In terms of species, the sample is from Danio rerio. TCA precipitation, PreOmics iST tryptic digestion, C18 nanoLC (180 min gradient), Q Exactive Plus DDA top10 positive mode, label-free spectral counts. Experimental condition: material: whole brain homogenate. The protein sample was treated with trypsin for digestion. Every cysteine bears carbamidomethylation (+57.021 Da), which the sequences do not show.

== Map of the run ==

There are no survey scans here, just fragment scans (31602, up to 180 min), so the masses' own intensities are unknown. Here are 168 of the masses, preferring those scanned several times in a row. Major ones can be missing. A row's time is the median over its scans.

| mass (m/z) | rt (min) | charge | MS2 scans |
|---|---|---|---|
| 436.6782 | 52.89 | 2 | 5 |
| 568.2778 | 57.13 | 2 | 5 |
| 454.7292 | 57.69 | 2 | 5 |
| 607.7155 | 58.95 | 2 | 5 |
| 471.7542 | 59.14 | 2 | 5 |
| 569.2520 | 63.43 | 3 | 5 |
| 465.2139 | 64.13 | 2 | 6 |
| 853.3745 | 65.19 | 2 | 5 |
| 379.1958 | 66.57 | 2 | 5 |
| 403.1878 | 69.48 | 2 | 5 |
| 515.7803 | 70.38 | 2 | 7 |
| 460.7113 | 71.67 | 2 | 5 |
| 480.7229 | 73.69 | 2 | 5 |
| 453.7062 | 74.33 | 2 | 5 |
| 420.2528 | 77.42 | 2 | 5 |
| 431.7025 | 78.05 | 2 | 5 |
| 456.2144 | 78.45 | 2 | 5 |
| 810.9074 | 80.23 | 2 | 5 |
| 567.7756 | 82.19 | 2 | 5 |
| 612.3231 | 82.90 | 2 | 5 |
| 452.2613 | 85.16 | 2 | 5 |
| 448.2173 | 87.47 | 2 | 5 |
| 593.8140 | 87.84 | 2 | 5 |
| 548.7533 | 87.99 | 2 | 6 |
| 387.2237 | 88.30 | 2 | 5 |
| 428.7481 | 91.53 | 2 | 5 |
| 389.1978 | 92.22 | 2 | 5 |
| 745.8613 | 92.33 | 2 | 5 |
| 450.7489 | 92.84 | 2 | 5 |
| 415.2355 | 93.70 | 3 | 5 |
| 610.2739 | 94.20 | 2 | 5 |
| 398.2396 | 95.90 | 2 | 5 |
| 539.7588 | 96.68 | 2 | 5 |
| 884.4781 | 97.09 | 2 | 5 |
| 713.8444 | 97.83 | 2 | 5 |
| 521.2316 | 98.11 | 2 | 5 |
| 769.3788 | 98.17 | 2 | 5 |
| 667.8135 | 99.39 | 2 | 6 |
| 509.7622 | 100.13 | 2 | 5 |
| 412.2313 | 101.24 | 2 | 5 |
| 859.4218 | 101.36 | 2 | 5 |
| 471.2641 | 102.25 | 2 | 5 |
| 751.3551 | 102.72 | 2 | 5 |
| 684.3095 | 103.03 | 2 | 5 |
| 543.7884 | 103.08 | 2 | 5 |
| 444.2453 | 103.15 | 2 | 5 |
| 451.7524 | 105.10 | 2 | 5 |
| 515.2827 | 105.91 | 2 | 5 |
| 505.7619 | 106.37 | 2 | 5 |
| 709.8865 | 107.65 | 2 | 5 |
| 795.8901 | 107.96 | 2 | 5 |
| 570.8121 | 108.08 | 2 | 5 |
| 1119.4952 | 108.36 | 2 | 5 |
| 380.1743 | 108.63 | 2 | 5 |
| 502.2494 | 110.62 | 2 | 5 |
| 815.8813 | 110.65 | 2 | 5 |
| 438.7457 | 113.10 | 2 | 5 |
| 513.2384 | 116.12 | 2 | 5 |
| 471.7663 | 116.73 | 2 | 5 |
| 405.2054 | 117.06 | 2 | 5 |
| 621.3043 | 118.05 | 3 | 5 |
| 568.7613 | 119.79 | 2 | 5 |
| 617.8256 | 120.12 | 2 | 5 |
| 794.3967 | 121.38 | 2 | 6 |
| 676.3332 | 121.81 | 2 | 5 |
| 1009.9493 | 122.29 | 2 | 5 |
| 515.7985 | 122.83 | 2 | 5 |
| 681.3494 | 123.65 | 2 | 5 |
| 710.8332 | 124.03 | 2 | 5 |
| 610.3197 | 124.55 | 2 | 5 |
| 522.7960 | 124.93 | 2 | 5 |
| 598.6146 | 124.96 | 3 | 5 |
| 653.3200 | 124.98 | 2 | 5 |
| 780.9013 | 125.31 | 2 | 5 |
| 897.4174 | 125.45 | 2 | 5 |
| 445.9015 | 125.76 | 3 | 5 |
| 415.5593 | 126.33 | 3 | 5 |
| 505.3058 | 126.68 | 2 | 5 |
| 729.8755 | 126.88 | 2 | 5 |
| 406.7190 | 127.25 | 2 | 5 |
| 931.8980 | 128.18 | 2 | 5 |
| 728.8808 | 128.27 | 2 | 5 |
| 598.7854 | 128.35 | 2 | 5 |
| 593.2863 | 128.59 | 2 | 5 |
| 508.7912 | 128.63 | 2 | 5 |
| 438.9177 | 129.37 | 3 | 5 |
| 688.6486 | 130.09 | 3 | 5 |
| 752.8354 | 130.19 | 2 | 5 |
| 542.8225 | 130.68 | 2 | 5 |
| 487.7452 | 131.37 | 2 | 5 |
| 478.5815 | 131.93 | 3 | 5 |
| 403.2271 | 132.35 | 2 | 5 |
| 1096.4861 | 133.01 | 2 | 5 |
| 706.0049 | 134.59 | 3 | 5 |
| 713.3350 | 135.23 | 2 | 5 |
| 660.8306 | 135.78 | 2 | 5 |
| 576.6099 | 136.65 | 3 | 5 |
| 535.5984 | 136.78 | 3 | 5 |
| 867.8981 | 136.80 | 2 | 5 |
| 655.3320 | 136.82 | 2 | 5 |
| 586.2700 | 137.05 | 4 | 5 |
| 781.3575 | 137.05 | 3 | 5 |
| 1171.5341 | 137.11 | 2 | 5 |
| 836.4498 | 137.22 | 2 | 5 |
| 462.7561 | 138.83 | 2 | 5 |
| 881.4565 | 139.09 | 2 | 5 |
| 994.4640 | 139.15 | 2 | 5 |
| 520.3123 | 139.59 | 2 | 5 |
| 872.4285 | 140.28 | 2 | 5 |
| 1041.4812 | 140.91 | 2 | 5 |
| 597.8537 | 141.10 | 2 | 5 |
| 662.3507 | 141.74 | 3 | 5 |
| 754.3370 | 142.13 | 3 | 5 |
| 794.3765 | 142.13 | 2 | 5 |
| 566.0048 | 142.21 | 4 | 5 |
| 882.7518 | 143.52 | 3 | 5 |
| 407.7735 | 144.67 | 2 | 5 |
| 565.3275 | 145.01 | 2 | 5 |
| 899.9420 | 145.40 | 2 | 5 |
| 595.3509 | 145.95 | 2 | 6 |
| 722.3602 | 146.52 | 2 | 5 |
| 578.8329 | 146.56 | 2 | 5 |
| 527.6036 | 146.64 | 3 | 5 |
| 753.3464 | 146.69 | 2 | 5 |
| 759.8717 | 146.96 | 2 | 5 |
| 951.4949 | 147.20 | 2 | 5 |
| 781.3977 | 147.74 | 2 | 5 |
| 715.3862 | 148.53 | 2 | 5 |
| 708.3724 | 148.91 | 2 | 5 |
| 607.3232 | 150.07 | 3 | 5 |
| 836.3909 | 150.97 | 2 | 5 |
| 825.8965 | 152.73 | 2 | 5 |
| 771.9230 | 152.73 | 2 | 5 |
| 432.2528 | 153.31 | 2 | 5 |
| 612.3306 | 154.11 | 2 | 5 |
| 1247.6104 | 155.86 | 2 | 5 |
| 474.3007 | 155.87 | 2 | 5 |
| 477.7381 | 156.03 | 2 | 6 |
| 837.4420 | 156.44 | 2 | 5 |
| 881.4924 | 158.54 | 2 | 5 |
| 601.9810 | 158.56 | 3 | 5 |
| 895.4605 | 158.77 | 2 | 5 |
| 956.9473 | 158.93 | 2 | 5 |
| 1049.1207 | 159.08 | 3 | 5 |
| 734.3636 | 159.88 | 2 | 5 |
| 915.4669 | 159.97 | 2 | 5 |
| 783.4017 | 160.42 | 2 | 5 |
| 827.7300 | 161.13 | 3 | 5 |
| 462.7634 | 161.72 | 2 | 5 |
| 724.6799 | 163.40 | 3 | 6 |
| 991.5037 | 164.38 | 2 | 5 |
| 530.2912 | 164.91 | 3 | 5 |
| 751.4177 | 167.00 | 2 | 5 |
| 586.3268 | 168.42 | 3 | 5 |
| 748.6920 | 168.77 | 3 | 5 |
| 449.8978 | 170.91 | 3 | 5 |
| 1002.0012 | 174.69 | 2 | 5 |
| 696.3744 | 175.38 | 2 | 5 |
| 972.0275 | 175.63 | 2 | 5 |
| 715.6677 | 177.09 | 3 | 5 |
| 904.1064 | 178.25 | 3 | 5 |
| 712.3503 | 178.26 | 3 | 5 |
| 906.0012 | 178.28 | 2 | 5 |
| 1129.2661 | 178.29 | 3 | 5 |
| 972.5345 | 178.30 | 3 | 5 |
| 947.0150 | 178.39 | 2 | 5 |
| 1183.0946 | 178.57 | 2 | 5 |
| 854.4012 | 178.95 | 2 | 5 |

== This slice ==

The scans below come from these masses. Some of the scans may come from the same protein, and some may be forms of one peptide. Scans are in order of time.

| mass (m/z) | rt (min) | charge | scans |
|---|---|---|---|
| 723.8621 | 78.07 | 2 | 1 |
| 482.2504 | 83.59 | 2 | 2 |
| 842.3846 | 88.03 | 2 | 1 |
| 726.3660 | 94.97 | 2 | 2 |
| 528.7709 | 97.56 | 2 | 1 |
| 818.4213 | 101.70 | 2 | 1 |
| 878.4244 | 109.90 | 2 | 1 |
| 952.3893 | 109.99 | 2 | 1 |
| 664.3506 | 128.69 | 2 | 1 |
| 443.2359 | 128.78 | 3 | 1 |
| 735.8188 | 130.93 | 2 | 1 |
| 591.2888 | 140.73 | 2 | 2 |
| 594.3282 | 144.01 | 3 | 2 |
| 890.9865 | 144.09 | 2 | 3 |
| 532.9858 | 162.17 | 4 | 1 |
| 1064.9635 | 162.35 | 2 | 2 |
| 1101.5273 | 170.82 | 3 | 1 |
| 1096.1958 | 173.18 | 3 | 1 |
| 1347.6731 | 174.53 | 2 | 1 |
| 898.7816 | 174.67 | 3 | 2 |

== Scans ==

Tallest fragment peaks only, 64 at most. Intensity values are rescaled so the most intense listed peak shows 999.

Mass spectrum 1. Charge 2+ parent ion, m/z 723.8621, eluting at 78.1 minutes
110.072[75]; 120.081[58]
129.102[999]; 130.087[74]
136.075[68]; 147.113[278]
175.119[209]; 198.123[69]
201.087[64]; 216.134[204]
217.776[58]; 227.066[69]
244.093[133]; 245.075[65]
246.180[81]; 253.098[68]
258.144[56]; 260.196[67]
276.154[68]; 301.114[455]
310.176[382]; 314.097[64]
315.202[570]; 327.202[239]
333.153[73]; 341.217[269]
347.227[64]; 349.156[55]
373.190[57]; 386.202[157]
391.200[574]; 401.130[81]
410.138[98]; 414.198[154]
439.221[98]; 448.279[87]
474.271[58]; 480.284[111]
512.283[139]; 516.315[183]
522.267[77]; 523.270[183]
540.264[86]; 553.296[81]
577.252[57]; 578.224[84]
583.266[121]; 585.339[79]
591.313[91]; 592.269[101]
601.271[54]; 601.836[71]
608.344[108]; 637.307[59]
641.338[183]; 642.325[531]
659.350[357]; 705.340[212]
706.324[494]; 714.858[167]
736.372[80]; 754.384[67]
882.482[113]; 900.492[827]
Interpretation: EDSSKPFAHTTVK - firm
From: Heterogeneous nuclear ribonucleoprotein A1 (hnrnpa1b, Q803K3)
Identified fragments:
110.072  Imm-H
120.081  Imm-F
129.102  y1-H2O
130.087  y1-NH3
147.113  y1
227.066  b2-H2O
245.075  b2
246.180  y2
314.097  b3-H2O
347.227  y3
401.130  b4-H2O
448.279  y4
585.339  y5
592.269  b11-H2O^2+
601.271  b11^2+
601.836  y11^2+
659.350  y12^2+
714.858  p-H2O^2+
882.482  y8-H2O
900.492  y8

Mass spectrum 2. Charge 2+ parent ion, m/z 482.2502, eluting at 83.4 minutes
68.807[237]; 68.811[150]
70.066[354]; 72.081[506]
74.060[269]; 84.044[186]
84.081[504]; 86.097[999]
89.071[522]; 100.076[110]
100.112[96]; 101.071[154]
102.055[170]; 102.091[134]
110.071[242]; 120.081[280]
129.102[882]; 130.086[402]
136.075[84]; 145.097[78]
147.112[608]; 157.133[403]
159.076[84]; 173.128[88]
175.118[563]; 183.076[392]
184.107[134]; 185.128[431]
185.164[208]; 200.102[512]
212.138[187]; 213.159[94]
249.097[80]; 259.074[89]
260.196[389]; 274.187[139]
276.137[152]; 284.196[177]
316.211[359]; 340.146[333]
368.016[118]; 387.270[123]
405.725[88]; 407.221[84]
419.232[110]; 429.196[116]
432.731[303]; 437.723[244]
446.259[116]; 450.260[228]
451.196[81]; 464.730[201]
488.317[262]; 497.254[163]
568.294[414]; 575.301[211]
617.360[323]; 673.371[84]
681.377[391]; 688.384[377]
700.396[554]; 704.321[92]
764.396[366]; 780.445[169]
Interpretation: AQM[+15.9949]ETLVR - firm
From: Collapsin response mediator protein 5.1 (dpysl5a, Q52PJ7)
Identified fragments:
72.081  Imm-V
74.060  Imm-T
84.044  Imm-E-H2O
86.097  Imm-L/I
101.071  Imm-Q
102.055  Imm-E
175.118  y1
183.076  b2-NH3
200.102  b2
274.187  y2
387.270  y3
437.723  y7-H2O^2+
488.317  y4
617.360  y5
700.396  y6-CH4SO
764.396  y6
Probable second peptide in the scan: M[+15.9949]KLEGELK (2+, m/z 482.26): y1 147.112, y2 260.196, b2 276.137, y4 446.259, y5 575.301, y6 688.384, b6 704.321

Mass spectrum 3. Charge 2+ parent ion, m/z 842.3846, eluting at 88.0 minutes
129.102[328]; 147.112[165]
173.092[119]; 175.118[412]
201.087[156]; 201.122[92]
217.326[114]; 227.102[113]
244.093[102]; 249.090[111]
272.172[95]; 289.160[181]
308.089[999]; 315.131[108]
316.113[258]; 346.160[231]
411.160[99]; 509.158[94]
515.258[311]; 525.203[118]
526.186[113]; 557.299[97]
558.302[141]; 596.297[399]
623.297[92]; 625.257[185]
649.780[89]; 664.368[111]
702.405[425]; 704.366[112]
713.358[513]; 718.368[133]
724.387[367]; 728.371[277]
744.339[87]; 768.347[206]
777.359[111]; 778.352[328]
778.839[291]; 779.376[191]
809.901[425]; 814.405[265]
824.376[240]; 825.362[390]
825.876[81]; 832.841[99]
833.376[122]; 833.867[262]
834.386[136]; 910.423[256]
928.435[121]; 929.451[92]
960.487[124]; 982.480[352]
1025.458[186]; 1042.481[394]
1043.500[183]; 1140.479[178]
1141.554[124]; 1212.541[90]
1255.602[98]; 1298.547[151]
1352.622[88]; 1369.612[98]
Interpretation: QDANNVNNTPTPENR - firm
From: Mannosyltransferase (alg9, A0A8M3AZY9)
Identified fragments:
175.118  y1
244.093  b2
289.160  y2
315.131  b3
411.160  b4-H2O
515.258  y4
525.203  b5-H2O
526.186  b5-NH3
625.257  b6-NH3
713.358  y6
778.352  y14^2+
814.405  y7
833.376  p-H2O^2+
833.867  p-NH3^2+
910.423  y8-H2O
928.435  y8
1025.458  y9-NH3
1042.481  y9
1141.554  y10
1255.602  y11
1352.622  y12-NH3

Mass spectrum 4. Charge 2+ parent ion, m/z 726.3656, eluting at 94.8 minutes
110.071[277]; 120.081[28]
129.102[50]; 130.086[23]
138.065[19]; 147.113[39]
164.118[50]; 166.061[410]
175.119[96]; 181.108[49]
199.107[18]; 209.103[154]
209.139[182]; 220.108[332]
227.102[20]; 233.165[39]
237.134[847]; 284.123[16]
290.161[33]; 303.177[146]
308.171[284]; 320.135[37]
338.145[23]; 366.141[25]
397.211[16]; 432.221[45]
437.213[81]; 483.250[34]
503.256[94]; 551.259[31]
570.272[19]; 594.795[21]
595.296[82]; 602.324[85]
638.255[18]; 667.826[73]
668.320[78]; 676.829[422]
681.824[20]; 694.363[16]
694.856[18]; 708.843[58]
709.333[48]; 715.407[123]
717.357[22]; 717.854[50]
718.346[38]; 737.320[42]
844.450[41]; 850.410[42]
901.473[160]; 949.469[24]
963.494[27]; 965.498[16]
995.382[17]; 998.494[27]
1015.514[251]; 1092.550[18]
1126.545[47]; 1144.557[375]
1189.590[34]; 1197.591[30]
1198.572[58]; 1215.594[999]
Interpretation: VHAENGELVAEGAR - firm
From: Collapsin response mediator protein 5.1 (dpysl5a, Q52PJ7)
Identified fragments:
110.071  Imm-H
175.119  y1
181.108  int(HA-CO)
209.103  int(HA)
209.139  a2
237.134  b2
290.161  b3-H2O
303.177  y3
308.171  b3
320.135  int(HAE-H2O)
338.145  int(HAE)
432.221  y4
437.213  b4
503.256  y5
551.259  b5
602.324  y6
667.826  y13-H2O^2+
668.320  y13-NH3^2+
676.829  y13^2+
715.407  y7
717.357  p-H2O^2+
717.854  p-NH3^2+
737.320  b7
844.450  y8
850.410  b8
901.473  y9
949.469  b9
998.494  y10-NH3
1015.514  y10
1126.545  y11-H2O
1144.557  y11
1197.591  y12-H2O
1198.572  y12-NH3
1215.594  y12

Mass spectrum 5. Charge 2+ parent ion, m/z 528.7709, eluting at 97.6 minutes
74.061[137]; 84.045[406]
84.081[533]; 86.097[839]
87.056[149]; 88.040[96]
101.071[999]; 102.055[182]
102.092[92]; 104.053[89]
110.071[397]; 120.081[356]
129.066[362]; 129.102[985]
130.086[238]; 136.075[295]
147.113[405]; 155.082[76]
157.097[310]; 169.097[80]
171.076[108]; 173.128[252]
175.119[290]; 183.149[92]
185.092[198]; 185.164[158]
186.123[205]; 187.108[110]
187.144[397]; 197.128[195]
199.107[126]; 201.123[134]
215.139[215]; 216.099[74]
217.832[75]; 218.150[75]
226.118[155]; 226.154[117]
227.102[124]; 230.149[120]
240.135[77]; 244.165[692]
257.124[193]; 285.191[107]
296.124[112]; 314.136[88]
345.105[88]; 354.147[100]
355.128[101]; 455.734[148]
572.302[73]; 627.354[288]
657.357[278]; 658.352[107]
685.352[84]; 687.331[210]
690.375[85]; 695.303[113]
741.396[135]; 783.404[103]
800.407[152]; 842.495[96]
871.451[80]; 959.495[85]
Interpretation: GAQIDDNVPK - firm
From: Collapsin response mediator protein 5.1 (dpysl5a, Q52PJ7)
Identified fragments:
84.045  Imm-Q-NH3
84.081  Imm-K-NH3
86.097  Imm-L/I
87.056  Imm-N
88.040  Imm-D
101.071  a2
129.066  b2
129.102  y1-H2O
130.086  y1-NH3
147.113  y1
226.154  y2-H2O
244.165  y2
257.124  b3
345.105  int(DDN)
455.734  y8-H2O^2+
572.302  y5
687.331  y6
800.407  y7

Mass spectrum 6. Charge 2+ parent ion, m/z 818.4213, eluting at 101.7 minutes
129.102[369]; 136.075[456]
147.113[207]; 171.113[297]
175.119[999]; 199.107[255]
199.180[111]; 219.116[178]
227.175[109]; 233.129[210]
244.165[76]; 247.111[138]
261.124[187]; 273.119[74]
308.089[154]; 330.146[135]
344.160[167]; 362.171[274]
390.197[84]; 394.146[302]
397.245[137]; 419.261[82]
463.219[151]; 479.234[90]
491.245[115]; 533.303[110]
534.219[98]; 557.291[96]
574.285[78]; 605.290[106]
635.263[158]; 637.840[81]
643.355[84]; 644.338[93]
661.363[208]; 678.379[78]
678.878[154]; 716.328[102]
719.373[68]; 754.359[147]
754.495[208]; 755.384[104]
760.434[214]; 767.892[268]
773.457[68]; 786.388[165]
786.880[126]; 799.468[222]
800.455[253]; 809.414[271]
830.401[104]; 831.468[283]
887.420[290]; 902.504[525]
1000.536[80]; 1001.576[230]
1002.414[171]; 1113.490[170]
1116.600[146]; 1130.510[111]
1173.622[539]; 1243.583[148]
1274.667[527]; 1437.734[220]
Interpretation: TPYTGDVAAVQNSGKK - firm
From: Collapsin response mediator protein 5.1 (dpysl5a, Q52PJ7)
Identified fragments:
129.102  y1-H2O
136.075  Imm-Y
147.113  y1
171.113  a2
199.107  b2
233.129  int(PY-CO)
261.124  int(PY)
344.160  b3-H2O
362.171  b3
419.261  y4
463.219  b4
533.303  y5
534.219  int(PYTGD)
635.263  b6
637.840  y13^2+
643.355  y6-H2O
644.338  y6-NH3
661.363  y6
716.328  b7-H2O
719.373  y14^2+
760.434  y7
767.892  y15^2+
809.414  p-H2O^2+
831.468  y8
902.504  y9
1001.576  y10
1116.600  y11
1173.622  y12
1274.667  y13
1437.734  y14

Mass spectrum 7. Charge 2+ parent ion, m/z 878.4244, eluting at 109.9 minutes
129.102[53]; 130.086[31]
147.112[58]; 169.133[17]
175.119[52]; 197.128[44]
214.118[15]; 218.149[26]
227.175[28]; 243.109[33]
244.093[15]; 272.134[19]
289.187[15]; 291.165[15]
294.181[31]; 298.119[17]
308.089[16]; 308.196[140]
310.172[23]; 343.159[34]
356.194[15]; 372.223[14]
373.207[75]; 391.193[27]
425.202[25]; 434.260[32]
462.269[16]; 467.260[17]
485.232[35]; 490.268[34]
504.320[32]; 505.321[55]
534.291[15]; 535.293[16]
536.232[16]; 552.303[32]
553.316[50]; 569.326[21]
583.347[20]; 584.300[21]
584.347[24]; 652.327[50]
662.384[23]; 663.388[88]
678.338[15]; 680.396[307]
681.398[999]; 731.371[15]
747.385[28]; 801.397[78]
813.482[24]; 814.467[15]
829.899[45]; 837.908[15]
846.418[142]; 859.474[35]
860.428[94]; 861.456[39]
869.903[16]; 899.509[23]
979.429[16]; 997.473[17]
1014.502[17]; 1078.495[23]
Interpretation: M[+15.9949]DENRFVAVTSSNAAK - good
From: Collapsin response mediator protein 5.1 (dpysl5a, Q52PJ7)
Identified fragments:
129.102  y1-H2O
130.086  y1-NH3
147.112  y1
218.149  y2
289.187  y3
678.338  y7
747.385  y14^2+
846.418  p-CH4SO^2+
869.903  p-NH3^2+
979.429  b8
1014.502  b9-CH4SO
1078.495  b9

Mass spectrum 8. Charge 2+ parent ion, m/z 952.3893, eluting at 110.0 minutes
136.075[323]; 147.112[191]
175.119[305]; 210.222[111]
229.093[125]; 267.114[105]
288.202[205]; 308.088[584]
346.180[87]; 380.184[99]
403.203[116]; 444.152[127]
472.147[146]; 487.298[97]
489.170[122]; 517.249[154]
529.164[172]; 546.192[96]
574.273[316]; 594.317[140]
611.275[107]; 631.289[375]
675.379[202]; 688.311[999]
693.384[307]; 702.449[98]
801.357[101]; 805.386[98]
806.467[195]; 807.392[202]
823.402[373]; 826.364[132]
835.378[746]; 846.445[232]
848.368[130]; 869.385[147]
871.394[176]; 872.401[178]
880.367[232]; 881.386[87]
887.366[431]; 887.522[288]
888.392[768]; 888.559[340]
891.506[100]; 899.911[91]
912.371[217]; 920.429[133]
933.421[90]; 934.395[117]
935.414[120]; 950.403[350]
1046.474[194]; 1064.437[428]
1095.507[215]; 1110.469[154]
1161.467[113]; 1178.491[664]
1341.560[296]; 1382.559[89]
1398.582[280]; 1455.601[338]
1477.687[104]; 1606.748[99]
Interpretation: YGNNGGYNNDFGGGGGGGNR - firm
From: Heterogeneous nuclear ribonucleoprotein A1 (hnrnpa1b, Q803K3)
Identified fragments:
136.075  Imm-Y
175.119  y1
229.093  int(NN)
346.180  y3
403.203  y4
489.170  b5-NH3
517.249  y6
546.192  b6-NH3
574.273  y7
631.289  y8
688.311  y9
835.378  y10
950.403  y11
1064.437  y12
1161.467  y13-NH3
1178.491  y13
1341.560  y14
1398.582  y15
1455.601  y16

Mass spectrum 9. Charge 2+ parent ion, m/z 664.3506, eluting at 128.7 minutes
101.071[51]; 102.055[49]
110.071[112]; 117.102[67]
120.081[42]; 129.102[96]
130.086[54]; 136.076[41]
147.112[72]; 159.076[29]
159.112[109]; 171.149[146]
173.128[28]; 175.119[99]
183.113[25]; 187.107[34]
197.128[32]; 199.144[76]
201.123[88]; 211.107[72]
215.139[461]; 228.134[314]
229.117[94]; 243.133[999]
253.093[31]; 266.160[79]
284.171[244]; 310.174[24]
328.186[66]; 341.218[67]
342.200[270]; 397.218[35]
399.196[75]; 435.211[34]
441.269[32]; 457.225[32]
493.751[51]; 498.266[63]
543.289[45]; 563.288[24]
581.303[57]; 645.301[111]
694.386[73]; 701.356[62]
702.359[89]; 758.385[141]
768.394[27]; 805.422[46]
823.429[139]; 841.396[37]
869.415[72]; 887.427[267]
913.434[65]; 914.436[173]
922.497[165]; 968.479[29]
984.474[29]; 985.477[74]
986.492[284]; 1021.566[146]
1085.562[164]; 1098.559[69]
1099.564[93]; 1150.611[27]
Interpretation: IEVVEIM[+15.9949]VDHK - firm
From: Heterogeneous nuclear ribonucleoprotein A1 (hnrnpa1b, Q803K3)
Identified fragments:
102.055  Imm-E
110.071  Imm-H
129.102  y1-H2O
130.086  y1-NH3
147.112  y1
171.149  int(VV-CO)
199.144  int(VV)
201.123  int(EV-CO)
211.107  int(EV-H2O)
215.139  a2
229.117  int(EV)
243.133  b2
253.093  int(DH)
266.160  y2-H2O
284.171  y2
310.174  int(EVV-H2O)
328.186  int(EVV)
342.200  b3
399.196  y3
435.211  y7-H2O^2+
441.269  b4
457.225  int(EVVE)
493.751  y8^2+
498.266  y4
543.289  y9^2+
581.303  y5-CH4SO
645.301  y5
694.386  y6-CH4SO
758.385  y6
823.429  y7-CH4SO
869.415  y7-H2O
887.427  y7
922.497  y8-CH4SO
968.479  y8-H2O
986.492  y8
1021.566  y9-CH4SO
1085.562  y9
1150.611  y10-CH4SO
Probable second peptide in the scan: VQIAPDSGGLPDR (2+, m/z 662.85): y1 175.119, b2 228.134, b3 341.218, y7 701.356, y9 913.434, y10 984.474

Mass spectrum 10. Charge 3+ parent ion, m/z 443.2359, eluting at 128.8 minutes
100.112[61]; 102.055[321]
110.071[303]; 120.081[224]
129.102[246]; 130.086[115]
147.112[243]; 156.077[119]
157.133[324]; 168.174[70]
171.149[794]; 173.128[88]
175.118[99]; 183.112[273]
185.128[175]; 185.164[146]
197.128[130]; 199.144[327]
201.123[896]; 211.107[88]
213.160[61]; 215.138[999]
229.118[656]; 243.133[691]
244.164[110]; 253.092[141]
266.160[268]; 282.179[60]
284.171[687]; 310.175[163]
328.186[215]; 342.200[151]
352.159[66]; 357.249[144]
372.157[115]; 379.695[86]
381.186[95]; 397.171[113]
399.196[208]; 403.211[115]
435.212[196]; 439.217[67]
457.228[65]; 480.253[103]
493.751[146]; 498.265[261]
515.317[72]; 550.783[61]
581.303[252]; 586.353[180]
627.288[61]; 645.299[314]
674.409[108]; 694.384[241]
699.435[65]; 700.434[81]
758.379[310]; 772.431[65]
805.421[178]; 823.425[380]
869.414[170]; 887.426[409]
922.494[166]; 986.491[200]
Same neutral mass as scan 9, at another charge and at about the same time. The peaks in common include that scan's y2, y3, y4, y5, y6, y7, y8 and y8^2+.
Interpretation: IEVVEIM[+15.9949]VDHK - firm
From: Heterogeneous nuclear ribonucleoprotein A1 (hnrnpa1b, Q803K3)
Identified fragments:
102.055  Imm-E
110.071  Imm-H
129.102  y1-H2O
130.086  y1-NH3
147.112  y1
171.149  int(VV-CO)
199.144  int(VV)
201.123  int(EV-CO)
211.107  int(EV-H2O)
215.138  a2
229.118  int(EV)
243.133  b2
253.092  int(DH)
266.160  y2-H2O
284.171  y2
310.175  int(EVV-H2O)
328.186  int(EVV)
342.200  b3
352.159  int(VDH)
379.695  y6^2+
381.186  y3-H2O
399.196  y3
435.212  y7-H2O^2+
457.228  int(EVVE)
480.253  y4-H2O
493.751  y8^2+
498.265  y4
581.303  y5-CH4SO
627.288  y5-H2O
645.299  y5
694.384  y6-CH4SO
758.379  y6
823.425  y7-CH4SO
869.414  y7-H2O
887.426  y7
922.494  y8-CH4SO
986.491  y8

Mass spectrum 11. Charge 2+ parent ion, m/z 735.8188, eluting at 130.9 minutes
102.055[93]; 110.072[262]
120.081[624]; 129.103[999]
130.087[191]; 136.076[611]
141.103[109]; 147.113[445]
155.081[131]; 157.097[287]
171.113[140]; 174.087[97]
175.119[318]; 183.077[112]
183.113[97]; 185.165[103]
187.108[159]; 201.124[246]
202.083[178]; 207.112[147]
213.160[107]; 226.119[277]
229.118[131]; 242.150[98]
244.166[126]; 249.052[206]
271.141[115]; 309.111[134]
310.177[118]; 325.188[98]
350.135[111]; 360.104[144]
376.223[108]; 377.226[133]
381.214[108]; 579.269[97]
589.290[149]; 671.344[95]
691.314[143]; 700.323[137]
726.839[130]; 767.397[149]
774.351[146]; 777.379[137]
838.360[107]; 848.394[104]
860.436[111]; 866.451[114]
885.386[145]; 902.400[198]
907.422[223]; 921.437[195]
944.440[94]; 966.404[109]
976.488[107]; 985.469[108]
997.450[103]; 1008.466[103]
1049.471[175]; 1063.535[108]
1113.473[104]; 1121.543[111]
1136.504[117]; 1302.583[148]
Interpretation: GVNSFQM[+15.9949]YM[+15.9949]AYK - good
From: Collapsin response mediator protein 5.1 (dpysl5a, Q52PJ7)
Identified fragments:
120.081  Imm-F
129.103  a2
130.087  y1-NH3
136.076  Imm-Y
147.113  y1
157.097  b2
271.141  b3
310.177  y2
381.214  y3
691.314  y5
774.351  y6-CH4SO
966.404  y7
1049.471  y8-CH4SO
1113.473  y8
1136.504  y9-CH4SO

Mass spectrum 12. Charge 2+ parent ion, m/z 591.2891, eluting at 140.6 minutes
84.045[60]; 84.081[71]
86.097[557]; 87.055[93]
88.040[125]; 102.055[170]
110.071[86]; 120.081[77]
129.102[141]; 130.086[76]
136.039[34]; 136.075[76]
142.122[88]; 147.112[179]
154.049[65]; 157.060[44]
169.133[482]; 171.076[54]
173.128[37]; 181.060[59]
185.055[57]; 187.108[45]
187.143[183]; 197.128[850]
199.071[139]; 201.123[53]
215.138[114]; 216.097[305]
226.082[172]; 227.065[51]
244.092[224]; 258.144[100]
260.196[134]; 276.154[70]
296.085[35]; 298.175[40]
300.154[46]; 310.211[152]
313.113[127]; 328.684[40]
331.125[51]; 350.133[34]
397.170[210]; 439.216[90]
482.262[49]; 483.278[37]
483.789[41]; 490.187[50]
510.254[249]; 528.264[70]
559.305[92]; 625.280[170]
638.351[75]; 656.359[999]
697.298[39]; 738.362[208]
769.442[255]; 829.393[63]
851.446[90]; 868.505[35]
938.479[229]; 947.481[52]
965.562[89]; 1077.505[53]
Interpretation: NESLLDAYEK - firm
From: Collapsin response mediator protein 5.1 (dpysl5a, Q52PJ7)
Identified fragments:
84.045  Imm-E-H2O
84.081  Imm-K-NH3
86.097  Imm-L/I
87.055  a1
88.040  Imm-D
102.055  Imm-E
129.102  y1-H2O
130.086  y1-NH3
136.075  Imm-Y
147.112  y1
216.097  a2
226.082  b2-H2O
227.065  b2-NH3
244.092  b2
258.144  y2-H2O
276.154  y2
300.154  int(LDA)
313.113  b3-H2O
331.125  b3
350.133  int(DAY)
439.216  y3
510.254  y4
625.280  y5
738.362  y6
851.446  y7
938.479  y8
Probable second peptide in the scan: ITPVLPPSDIK (2+, m/z 590.35): b2 215.138, y2 260.196, y5 559.305, y6 656.359, y7 769.442, y8 868.505, y9 965.562

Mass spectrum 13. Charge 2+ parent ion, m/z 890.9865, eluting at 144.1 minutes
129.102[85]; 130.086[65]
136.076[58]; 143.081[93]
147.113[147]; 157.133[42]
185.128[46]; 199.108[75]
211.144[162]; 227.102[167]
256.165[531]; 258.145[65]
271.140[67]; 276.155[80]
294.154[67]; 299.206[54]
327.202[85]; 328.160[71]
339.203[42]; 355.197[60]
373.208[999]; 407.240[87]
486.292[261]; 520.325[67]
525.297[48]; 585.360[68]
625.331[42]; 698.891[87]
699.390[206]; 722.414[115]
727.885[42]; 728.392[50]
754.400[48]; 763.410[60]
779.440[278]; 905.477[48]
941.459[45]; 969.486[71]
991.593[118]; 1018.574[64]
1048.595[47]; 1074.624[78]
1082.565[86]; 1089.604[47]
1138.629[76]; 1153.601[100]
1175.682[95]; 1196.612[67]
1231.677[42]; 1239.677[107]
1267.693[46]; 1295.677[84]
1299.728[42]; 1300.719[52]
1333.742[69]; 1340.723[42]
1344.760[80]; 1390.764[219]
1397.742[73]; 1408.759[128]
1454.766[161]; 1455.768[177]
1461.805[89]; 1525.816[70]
Interpretation: AALAGGTTM[+15.9949]VIGHVLPEK - firm
From: Collapsin response mediator protein 5.1 (dpysl5a, Q52PJ7)
Identified fragments:
129.102  y1-H2O
130.086  y1-NH3
143.081  b2
147.113  y1
157.133  int(AL-CO)
185.128  int(AL)
199.108  int(PE-CO)
211.144  int(LP)
227.102  int(PE)
256.165  b3
258.145  y2-H2O
276.155  y2
294.154  int(GHV)
299.206  a4
327.202  b4
355.197  y3-H2O
373.208  y3
407.240  int(VIGH)
486.292  y4
585.360  y5
625.331  b8-H2O
722.414  y6
727.885  y14^2+
728.392  y14^2+ M+1
754.400  y15-H2O^2+
763.410  y15^2+
779.440  y7
991.593  y9
1074.624  y10-CH4SO
1138.629  y10
1175.682  y11-CH4SO
1196.612  b13
1231.677  b14-CH4SO
1239.677  y11
1295.677  b14
1333.742  y13-CH4SO
1340.723  y12
1344.760  b15-CH4SO
1390.764  y14-CH4SO
1397.742  y13
1408.759  b15
1454.766  y14
1455.768  y14 M+1
1461.805  y15-CH4SO
1525.816  y15

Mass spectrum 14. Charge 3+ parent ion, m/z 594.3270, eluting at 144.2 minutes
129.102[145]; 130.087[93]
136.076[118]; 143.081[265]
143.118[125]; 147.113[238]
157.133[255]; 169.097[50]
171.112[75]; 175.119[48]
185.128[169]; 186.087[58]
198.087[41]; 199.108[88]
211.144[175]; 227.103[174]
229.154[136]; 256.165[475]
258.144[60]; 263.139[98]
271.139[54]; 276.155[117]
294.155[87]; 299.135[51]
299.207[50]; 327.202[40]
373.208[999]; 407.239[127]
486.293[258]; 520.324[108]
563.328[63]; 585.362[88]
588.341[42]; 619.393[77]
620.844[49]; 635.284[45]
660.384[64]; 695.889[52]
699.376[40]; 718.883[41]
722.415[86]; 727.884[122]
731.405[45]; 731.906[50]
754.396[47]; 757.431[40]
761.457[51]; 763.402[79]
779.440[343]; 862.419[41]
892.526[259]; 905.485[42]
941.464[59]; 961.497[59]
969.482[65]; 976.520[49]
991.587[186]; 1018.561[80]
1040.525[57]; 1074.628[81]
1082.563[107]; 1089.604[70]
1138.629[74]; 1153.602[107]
The same neutral mass as scan 13, in a different charge state and at about the same time. Shared peaks include that scan's y4, y5, y6, y7, y9, y10, y14^2+ and y15^2+.
Interpretation: AALAGGTTM[+15.9949]VIGHVLPEK - firm
From: Collapsin response mediator protein 5.1 (dpysl5a, Q52PJ7)
Identified fragments:
129.102  y1-H2O
130.087  y1-NH3
143.081  b2
143.118  int(IG-CO)
147.113  y1
157.133  int(AL-CO)
171.112  int(IG)
185.128  int(AL)
186.087  int(AGG)
199.108  int(PE-CO)
211.144  int(LP)
227.103  int(PE)
256.165  b3
258.144  y2-H2O
276.155  y2
294.155  int(GHV)
299.207  a4
327.202  b4
373.208  y3
407.239  int(VIGH)
486.293  y4
585.362  y5
695.889  y14-CH4SO^2+
699.376  y13^2+
718.883  y14-H2O^2+
722.415  y6
727.884  y14^2+
731.405  y15-CH4SO^2+
731.906  y15-CH4SO^2+ M+1
754.396  y15-H2O^2+
763.402  y15^2+
779.440  y7
892.526  y8
991.587  y9
1074.628  y10-CH4SO
1138.629  y10

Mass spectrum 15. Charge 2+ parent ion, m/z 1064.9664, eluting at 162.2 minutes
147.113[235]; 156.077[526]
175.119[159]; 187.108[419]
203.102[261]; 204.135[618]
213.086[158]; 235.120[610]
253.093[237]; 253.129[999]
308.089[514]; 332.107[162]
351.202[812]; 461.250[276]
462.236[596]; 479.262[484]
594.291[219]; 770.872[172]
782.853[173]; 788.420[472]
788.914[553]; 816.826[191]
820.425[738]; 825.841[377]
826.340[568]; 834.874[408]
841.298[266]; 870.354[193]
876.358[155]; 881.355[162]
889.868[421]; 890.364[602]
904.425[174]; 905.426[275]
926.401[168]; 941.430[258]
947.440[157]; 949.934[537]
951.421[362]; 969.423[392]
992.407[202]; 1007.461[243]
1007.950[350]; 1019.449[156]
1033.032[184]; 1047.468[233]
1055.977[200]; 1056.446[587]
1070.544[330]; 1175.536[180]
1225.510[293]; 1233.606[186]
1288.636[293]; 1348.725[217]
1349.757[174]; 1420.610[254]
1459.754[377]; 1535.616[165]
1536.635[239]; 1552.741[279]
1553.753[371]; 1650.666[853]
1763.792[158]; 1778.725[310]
Interpretation: DDTEENHLRDYFDQFGK - firm
From: Heterogeneous nuclear ribonucleoprotein A1 (hnrnpa1b, Q803K3)
Identified fragments:
147.113  y1
187.108  y2-NH3
204.135  y2
332.107  b3
351.202  y3
461.250  y4-H2O
462.236  y4-NH3
479.262  y4
594.291  y5
816.826  b13-H2O^2+
825.841  b13^2+
826.340  b13^2+ M+1
841.298  b7
881.355  b14-NH3^2+
889.868  b14^2+
890.364  b14^2+ M+1
904.425  y7
941.430  y15-NH3^2+
949.934  y15^2+
1007.461  y16^2+
1019.449  y8
1056.446  p-NH3^2+
1175.536  y9
1225.510  b10
1288.636  y10
1650.666  b13
1778.725  b14

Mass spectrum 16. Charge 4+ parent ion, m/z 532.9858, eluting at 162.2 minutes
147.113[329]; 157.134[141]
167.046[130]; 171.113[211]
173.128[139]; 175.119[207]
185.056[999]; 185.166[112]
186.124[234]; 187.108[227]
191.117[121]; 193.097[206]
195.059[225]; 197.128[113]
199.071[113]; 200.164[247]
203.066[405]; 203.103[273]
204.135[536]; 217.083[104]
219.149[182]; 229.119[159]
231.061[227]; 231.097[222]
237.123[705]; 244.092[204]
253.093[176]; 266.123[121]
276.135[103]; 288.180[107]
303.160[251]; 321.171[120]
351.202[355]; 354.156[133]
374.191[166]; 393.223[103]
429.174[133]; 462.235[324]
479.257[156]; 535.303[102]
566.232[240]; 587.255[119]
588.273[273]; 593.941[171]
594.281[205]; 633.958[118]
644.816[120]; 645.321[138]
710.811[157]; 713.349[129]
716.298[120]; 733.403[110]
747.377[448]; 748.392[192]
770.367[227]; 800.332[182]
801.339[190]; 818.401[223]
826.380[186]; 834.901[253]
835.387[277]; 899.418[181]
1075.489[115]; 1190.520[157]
Same neutral mass as scan 15, at another charge and at about the same time. Shared peaks include scan 15's y1, y2, y3, y4 and y5.
Interpretation: DDTEENHLRDYFDQFGK - firm
From: Heterogeneous nuclear ribonucleoprotein A1 (hnrnpa1b, Q803K3)
Identified fragments:
147.113  y1
186.124  y2-H2O
187.108  y2-NH3
203.066  a2
204.135  y2
231.061  b2
351.202  y3
462.235  y4-NH3
479.257  y4
588.273  y9^2+
594.281  y5
644.816  y10^2+
645.321  y10^2+ M+1
713.349  y11^2+
770.367  y12^2+
826.380  y13-NH3^2+
834.901  y13^2+
899.418  y14^2+

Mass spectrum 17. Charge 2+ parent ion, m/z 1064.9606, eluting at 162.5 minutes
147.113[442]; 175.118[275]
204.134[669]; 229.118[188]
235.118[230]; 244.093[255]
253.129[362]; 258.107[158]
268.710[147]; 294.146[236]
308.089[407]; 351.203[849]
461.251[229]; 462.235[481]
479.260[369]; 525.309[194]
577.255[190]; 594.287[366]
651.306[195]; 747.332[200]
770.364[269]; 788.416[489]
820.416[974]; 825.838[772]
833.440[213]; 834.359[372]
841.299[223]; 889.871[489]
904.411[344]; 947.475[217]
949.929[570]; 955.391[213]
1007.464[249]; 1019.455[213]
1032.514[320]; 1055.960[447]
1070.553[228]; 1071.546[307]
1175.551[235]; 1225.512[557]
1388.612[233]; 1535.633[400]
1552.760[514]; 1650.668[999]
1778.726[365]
Same neutral mass as scan 16, at another charge and at about the same time. The peaks in common include that scan's y1, y2, y3, y4, y5 and y12^2+.
Interpretation: DDTEENHLRDYFDQFGK - firm
From: Heterogeneous nuclear ribonucleoprotein A1 (hnrnpa1b, Q803K3)
Identified fragments:
147.113  y1
204.134  y2
244.093  int(EN)
351.203  y3
461.251  y4-H2O
462.235  y4-NH3
479.260  y4
577.255  y5-NH3
594.287  y5
770.364  y12^2+
825.838  b13^2+
841.299  b7
889.871  b14^2+
904.411  y7
949.929  y15^2+
1007.464  y16^2+
1019.455  y8
1055.960  p-H2O^2+
1175.551  y9
1225.512  b10
1535.633  b12
1650.668  b13
1778.726  b14

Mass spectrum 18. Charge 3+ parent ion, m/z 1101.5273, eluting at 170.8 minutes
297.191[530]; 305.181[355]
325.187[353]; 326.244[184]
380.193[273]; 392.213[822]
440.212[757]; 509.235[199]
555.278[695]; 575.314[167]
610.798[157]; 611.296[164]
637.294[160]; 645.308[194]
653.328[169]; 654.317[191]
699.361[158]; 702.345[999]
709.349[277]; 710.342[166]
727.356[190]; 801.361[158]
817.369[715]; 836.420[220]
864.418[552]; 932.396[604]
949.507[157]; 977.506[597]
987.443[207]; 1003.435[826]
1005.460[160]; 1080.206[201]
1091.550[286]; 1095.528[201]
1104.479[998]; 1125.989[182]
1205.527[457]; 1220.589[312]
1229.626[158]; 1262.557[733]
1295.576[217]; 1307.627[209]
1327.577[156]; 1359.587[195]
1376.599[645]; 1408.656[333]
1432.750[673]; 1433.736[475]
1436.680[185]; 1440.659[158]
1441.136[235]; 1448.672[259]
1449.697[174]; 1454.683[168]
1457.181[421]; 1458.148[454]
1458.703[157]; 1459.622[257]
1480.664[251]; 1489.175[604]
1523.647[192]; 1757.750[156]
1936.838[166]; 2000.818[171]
Interpretation: LVLPGGIDTSVHLNESFM[+15.9949]NGTTADDFYSGTK - firm
From: Collapsin response mediator protein 5.1 (dpysl5a, Q52PJ7)
Identified fragments:
305.181  y3
325.187  int(LPGG)
326.244  b3
392.213  y4
440.212  int(PGGID)
555.278  y5
702.345  y6
817.369  y7
932.396  y8
1003.435  y9
1091.550  b21-NH3^2+
1095.528  p-H2O^3+
1104.479  y10
1125.989  y20^2+
1205.527  y11
1262.557  y12
1359.587  y13-NH3
1376.599  y13
1440.659  y27^2+
1480.664  y28-NH3^2+
1489.175  y28^2+
1523.647  y14
1757.750  y16
2000.818  y18

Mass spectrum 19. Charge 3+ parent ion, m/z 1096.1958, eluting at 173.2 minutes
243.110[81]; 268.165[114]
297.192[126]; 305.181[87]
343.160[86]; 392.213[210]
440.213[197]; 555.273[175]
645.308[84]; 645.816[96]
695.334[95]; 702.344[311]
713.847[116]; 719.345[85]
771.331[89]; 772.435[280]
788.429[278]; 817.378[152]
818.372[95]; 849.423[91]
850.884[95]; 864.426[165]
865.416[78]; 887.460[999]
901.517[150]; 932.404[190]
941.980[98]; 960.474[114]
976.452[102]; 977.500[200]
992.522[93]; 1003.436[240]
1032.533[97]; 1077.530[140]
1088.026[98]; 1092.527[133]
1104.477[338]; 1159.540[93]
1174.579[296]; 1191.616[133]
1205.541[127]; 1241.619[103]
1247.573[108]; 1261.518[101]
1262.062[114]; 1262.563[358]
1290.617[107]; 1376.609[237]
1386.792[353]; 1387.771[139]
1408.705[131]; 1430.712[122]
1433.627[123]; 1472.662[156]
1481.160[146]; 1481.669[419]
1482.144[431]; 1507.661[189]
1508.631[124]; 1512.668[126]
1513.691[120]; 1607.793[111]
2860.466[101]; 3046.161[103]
Relative to scan 18, this peptide measures about 15.99 Da lighter. Recurring here: that scan's y6, y7, y8, y9, y10, y11, y12 and y13. Shifted by that mass, divided by the ion's charge: that scan's y14 to 1507.661, y28^2+ to 1481.160.
Interpretation: LVLPGGIDTSVHLNESFMNGTTADDFYSGTK - good
From: Collapsin response mediator protein 5.1 (dpysl5a, Q52PJ7)
Identified fragments:
268.165  int(LPG)
305.181  y3
343.160  y6-NH3^2+
392.213  y4
440.213  int(PGGID)
555.273  y5
702.344  y6
817.378  y7
932.404  y8
1003.436  y9
1032.533  b20-H2O^2+
1104.477  y10
1205.541  y11
1262.563  y12
1376.609  y13
1472.662  y28-NH3^2+
1481.160  y28^2+
1481.669  y28^2+ M+1
1507.661  y14

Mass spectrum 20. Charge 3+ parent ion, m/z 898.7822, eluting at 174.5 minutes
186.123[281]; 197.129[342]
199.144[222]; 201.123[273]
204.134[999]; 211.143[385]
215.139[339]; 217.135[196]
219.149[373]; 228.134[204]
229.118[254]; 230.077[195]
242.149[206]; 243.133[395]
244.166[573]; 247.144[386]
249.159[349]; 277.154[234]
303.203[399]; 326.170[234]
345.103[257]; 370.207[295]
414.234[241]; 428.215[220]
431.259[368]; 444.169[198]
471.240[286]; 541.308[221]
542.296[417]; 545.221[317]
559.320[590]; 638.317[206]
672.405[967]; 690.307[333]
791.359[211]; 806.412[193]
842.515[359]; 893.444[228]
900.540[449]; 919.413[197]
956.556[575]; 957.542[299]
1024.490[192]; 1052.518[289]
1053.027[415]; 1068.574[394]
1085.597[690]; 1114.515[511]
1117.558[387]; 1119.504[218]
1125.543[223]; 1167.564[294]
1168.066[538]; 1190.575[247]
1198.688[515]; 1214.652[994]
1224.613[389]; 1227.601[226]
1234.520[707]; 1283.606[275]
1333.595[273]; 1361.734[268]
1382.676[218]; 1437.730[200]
Interpretation: VVNDDFTQEADVYIENGIIQQVGK - firm
From: Collapsin response mediator protein 5.1 (dpysl5a, Q52PJ7)
Identified fragments:
186.123  y2-H2O
199.144  b2
204.134  y2
215.139  int(IE-CO)
228.134  int(QV)
230.077  int(ND)
242.149  int(IQ)
243.133  int(IE)
249.159  int(YI-CO)
277.154  int(YI)
303.203  y3
345.103  int(NDD)
370.207  int(IQQ)
414.234  y4-NH3
428.215  b4
431.259  y4
542.296  y5-NH3
559.320  y5
672.405  y6
690.307  b6
791.359  b7
842.515  y8
919.413  b8
956.556  y9
1068.574  y10-NH3
1085.597  y10
1119.504  b10
1125.543  y20-NH3^2+
1198.688  y11
1234.520  b11
1333.595  b12
1361.734  y12

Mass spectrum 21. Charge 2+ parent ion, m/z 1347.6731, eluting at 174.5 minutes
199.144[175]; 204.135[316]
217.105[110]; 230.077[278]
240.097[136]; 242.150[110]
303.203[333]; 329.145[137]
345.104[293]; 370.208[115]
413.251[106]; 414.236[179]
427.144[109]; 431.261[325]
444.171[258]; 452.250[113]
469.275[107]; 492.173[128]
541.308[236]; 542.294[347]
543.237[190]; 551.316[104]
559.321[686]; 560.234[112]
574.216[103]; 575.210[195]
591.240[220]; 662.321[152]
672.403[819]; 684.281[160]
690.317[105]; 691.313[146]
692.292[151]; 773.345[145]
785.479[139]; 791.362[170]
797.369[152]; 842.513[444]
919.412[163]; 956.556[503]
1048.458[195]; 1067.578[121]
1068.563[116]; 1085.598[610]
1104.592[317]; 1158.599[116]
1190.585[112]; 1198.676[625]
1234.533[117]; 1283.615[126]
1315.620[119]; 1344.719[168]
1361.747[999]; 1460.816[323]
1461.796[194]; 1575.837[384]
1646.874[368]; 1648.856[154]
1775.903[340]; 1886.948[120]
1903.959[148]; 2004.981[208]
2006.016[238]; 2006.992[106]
The same neutral mass as scan 20, at another charge and at about the same time. Recurring here: scan 20's y4, y5, y6, y8, y9, y10, y11 and y12.
Interpretation: VVNDDFTQEADVYIENGIIQQVGK - firm
From: Collapsin response mediator protein 5.1 (dpysl5a, Q52PJ7)
Identified fragments:
199.144  b2
204.135  y2
230.077  int(ND)
242.150  int(IQ)
303.203  y3
329.145  int(VND)
345.104  int(NDD)
370.208  int(IQQ)
413.251  y4-H2O
414.236  y4-NH3
431.261  y4
444.171  int(VNDD)
469.275  int(IQQV)
492.173  int(NDDF)
542.294  y5-NH3
543.237  b5
559.321  y5
672.403  y6
690.317  b6
773.345  b7-H2O
785.479  y7
791.362  b7
842.513  y8
919.412  b8
956.556  y9
1048.458  b9
1067.578  y10-H2O
1068.563  y10-NH3
1085.598  y10
1198.676  y11
1234.533  b11
1344.719  y12-NH3
1361.747  y12
1460.816  y13
1575.837  y14
1646.874  y15
1775.903  y16
1886.948  y17-NH3
1903.959  y17

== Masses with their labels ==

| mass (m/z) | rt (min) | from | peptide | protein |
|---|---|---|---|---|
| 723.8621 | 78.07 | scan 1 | EDSSKPFAHTTVK | hnrnpa1b |
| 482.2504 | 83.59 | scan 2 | AQM[+15.9949]ETLVR | dpysl5a |
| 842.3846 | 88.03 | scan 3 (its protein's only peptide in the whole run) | QDANNVNNTPTPENR | alg9 (rests on one peptide) |
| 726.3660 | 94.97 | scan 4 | VHAENGELVAEGAR | dpysl5a |
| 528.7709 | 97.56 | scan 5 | GAQIDDNVPK | dpysl5a |
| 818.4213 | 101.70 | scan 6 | TPYTGDVAAVQNSGKK | dpysl5a |
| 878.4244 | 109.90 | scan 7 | M[+15.9949]DENRFVAVTSSNAAK | dpysl5a |
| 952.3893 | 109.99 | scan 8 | YGNNGGYNNDFGGGGGGGNR | hnrnpa1b |
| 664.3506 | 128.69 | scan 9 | IEVVEIM[+15.9949]VDHK | hnrnpa1b |
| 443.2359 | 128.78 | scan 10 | IEVVEIM[+15.9949]VDHK | hnrnpa1b |
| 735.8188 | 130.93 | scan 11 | GVNSFQM[+15.9949]YM[+15.9949]AYK | dpysl5a |
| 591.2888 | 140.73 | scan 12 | NESLLDAYEK | dpysl5a |
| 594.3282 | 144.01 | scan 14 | AALAGGTTM[+15.9949]VIGHVLPEK | dpysl5a |
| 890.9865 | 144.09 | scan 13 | AALAGGTTM[+15.9949]VIGHVLPEK | dpysl5a |
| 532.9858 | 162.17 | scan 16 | DDTEENHLRDYFDQFGK | hnrnpa1b |
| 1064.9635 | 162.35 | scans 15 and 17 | DDTEENHLRDYFDQFGK | hnrnpa1b |
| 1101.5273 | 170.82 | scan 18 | LVLPGGIDTSVHLNESFM[+15.9949]NGTTADDFYSGTK | dpysl5a |
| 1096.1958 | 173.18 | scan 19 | LVLPGGIDTSVHLNESFMNGTTADDFYSGTK | dpysl5a |
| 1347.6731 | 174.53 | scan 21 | VVNDDFTQEADVYIENGIIQQVGK | dpysl5a |
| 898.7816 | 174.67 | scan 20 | VVNDDFTQEADVYIENGIIQQVGK | dpysl5a |

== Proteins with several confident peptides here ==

- Scans 1, 8, 9, 10, 15, 16 and 17: 4 peptides of Heterogeneous nuclear ribonucleoprotein A1 (hnrnpa1b, Q803K3). These scans cover residues 112-124, 133-160 and 226-245 of its 422 residues.
- Scans 2, 4, 5, 6, 7, 11, 12, 13, 14, 18, 19, 20 and 21: 10 peptides of Collapsin response mediator protein 5.1 (dpysl5a, Q52PJ7). These scans cover residues 17-40, 57-115, 143-150, 153-164, 190-203, 368-383, 490-505 and 537-546 of its 564 residues.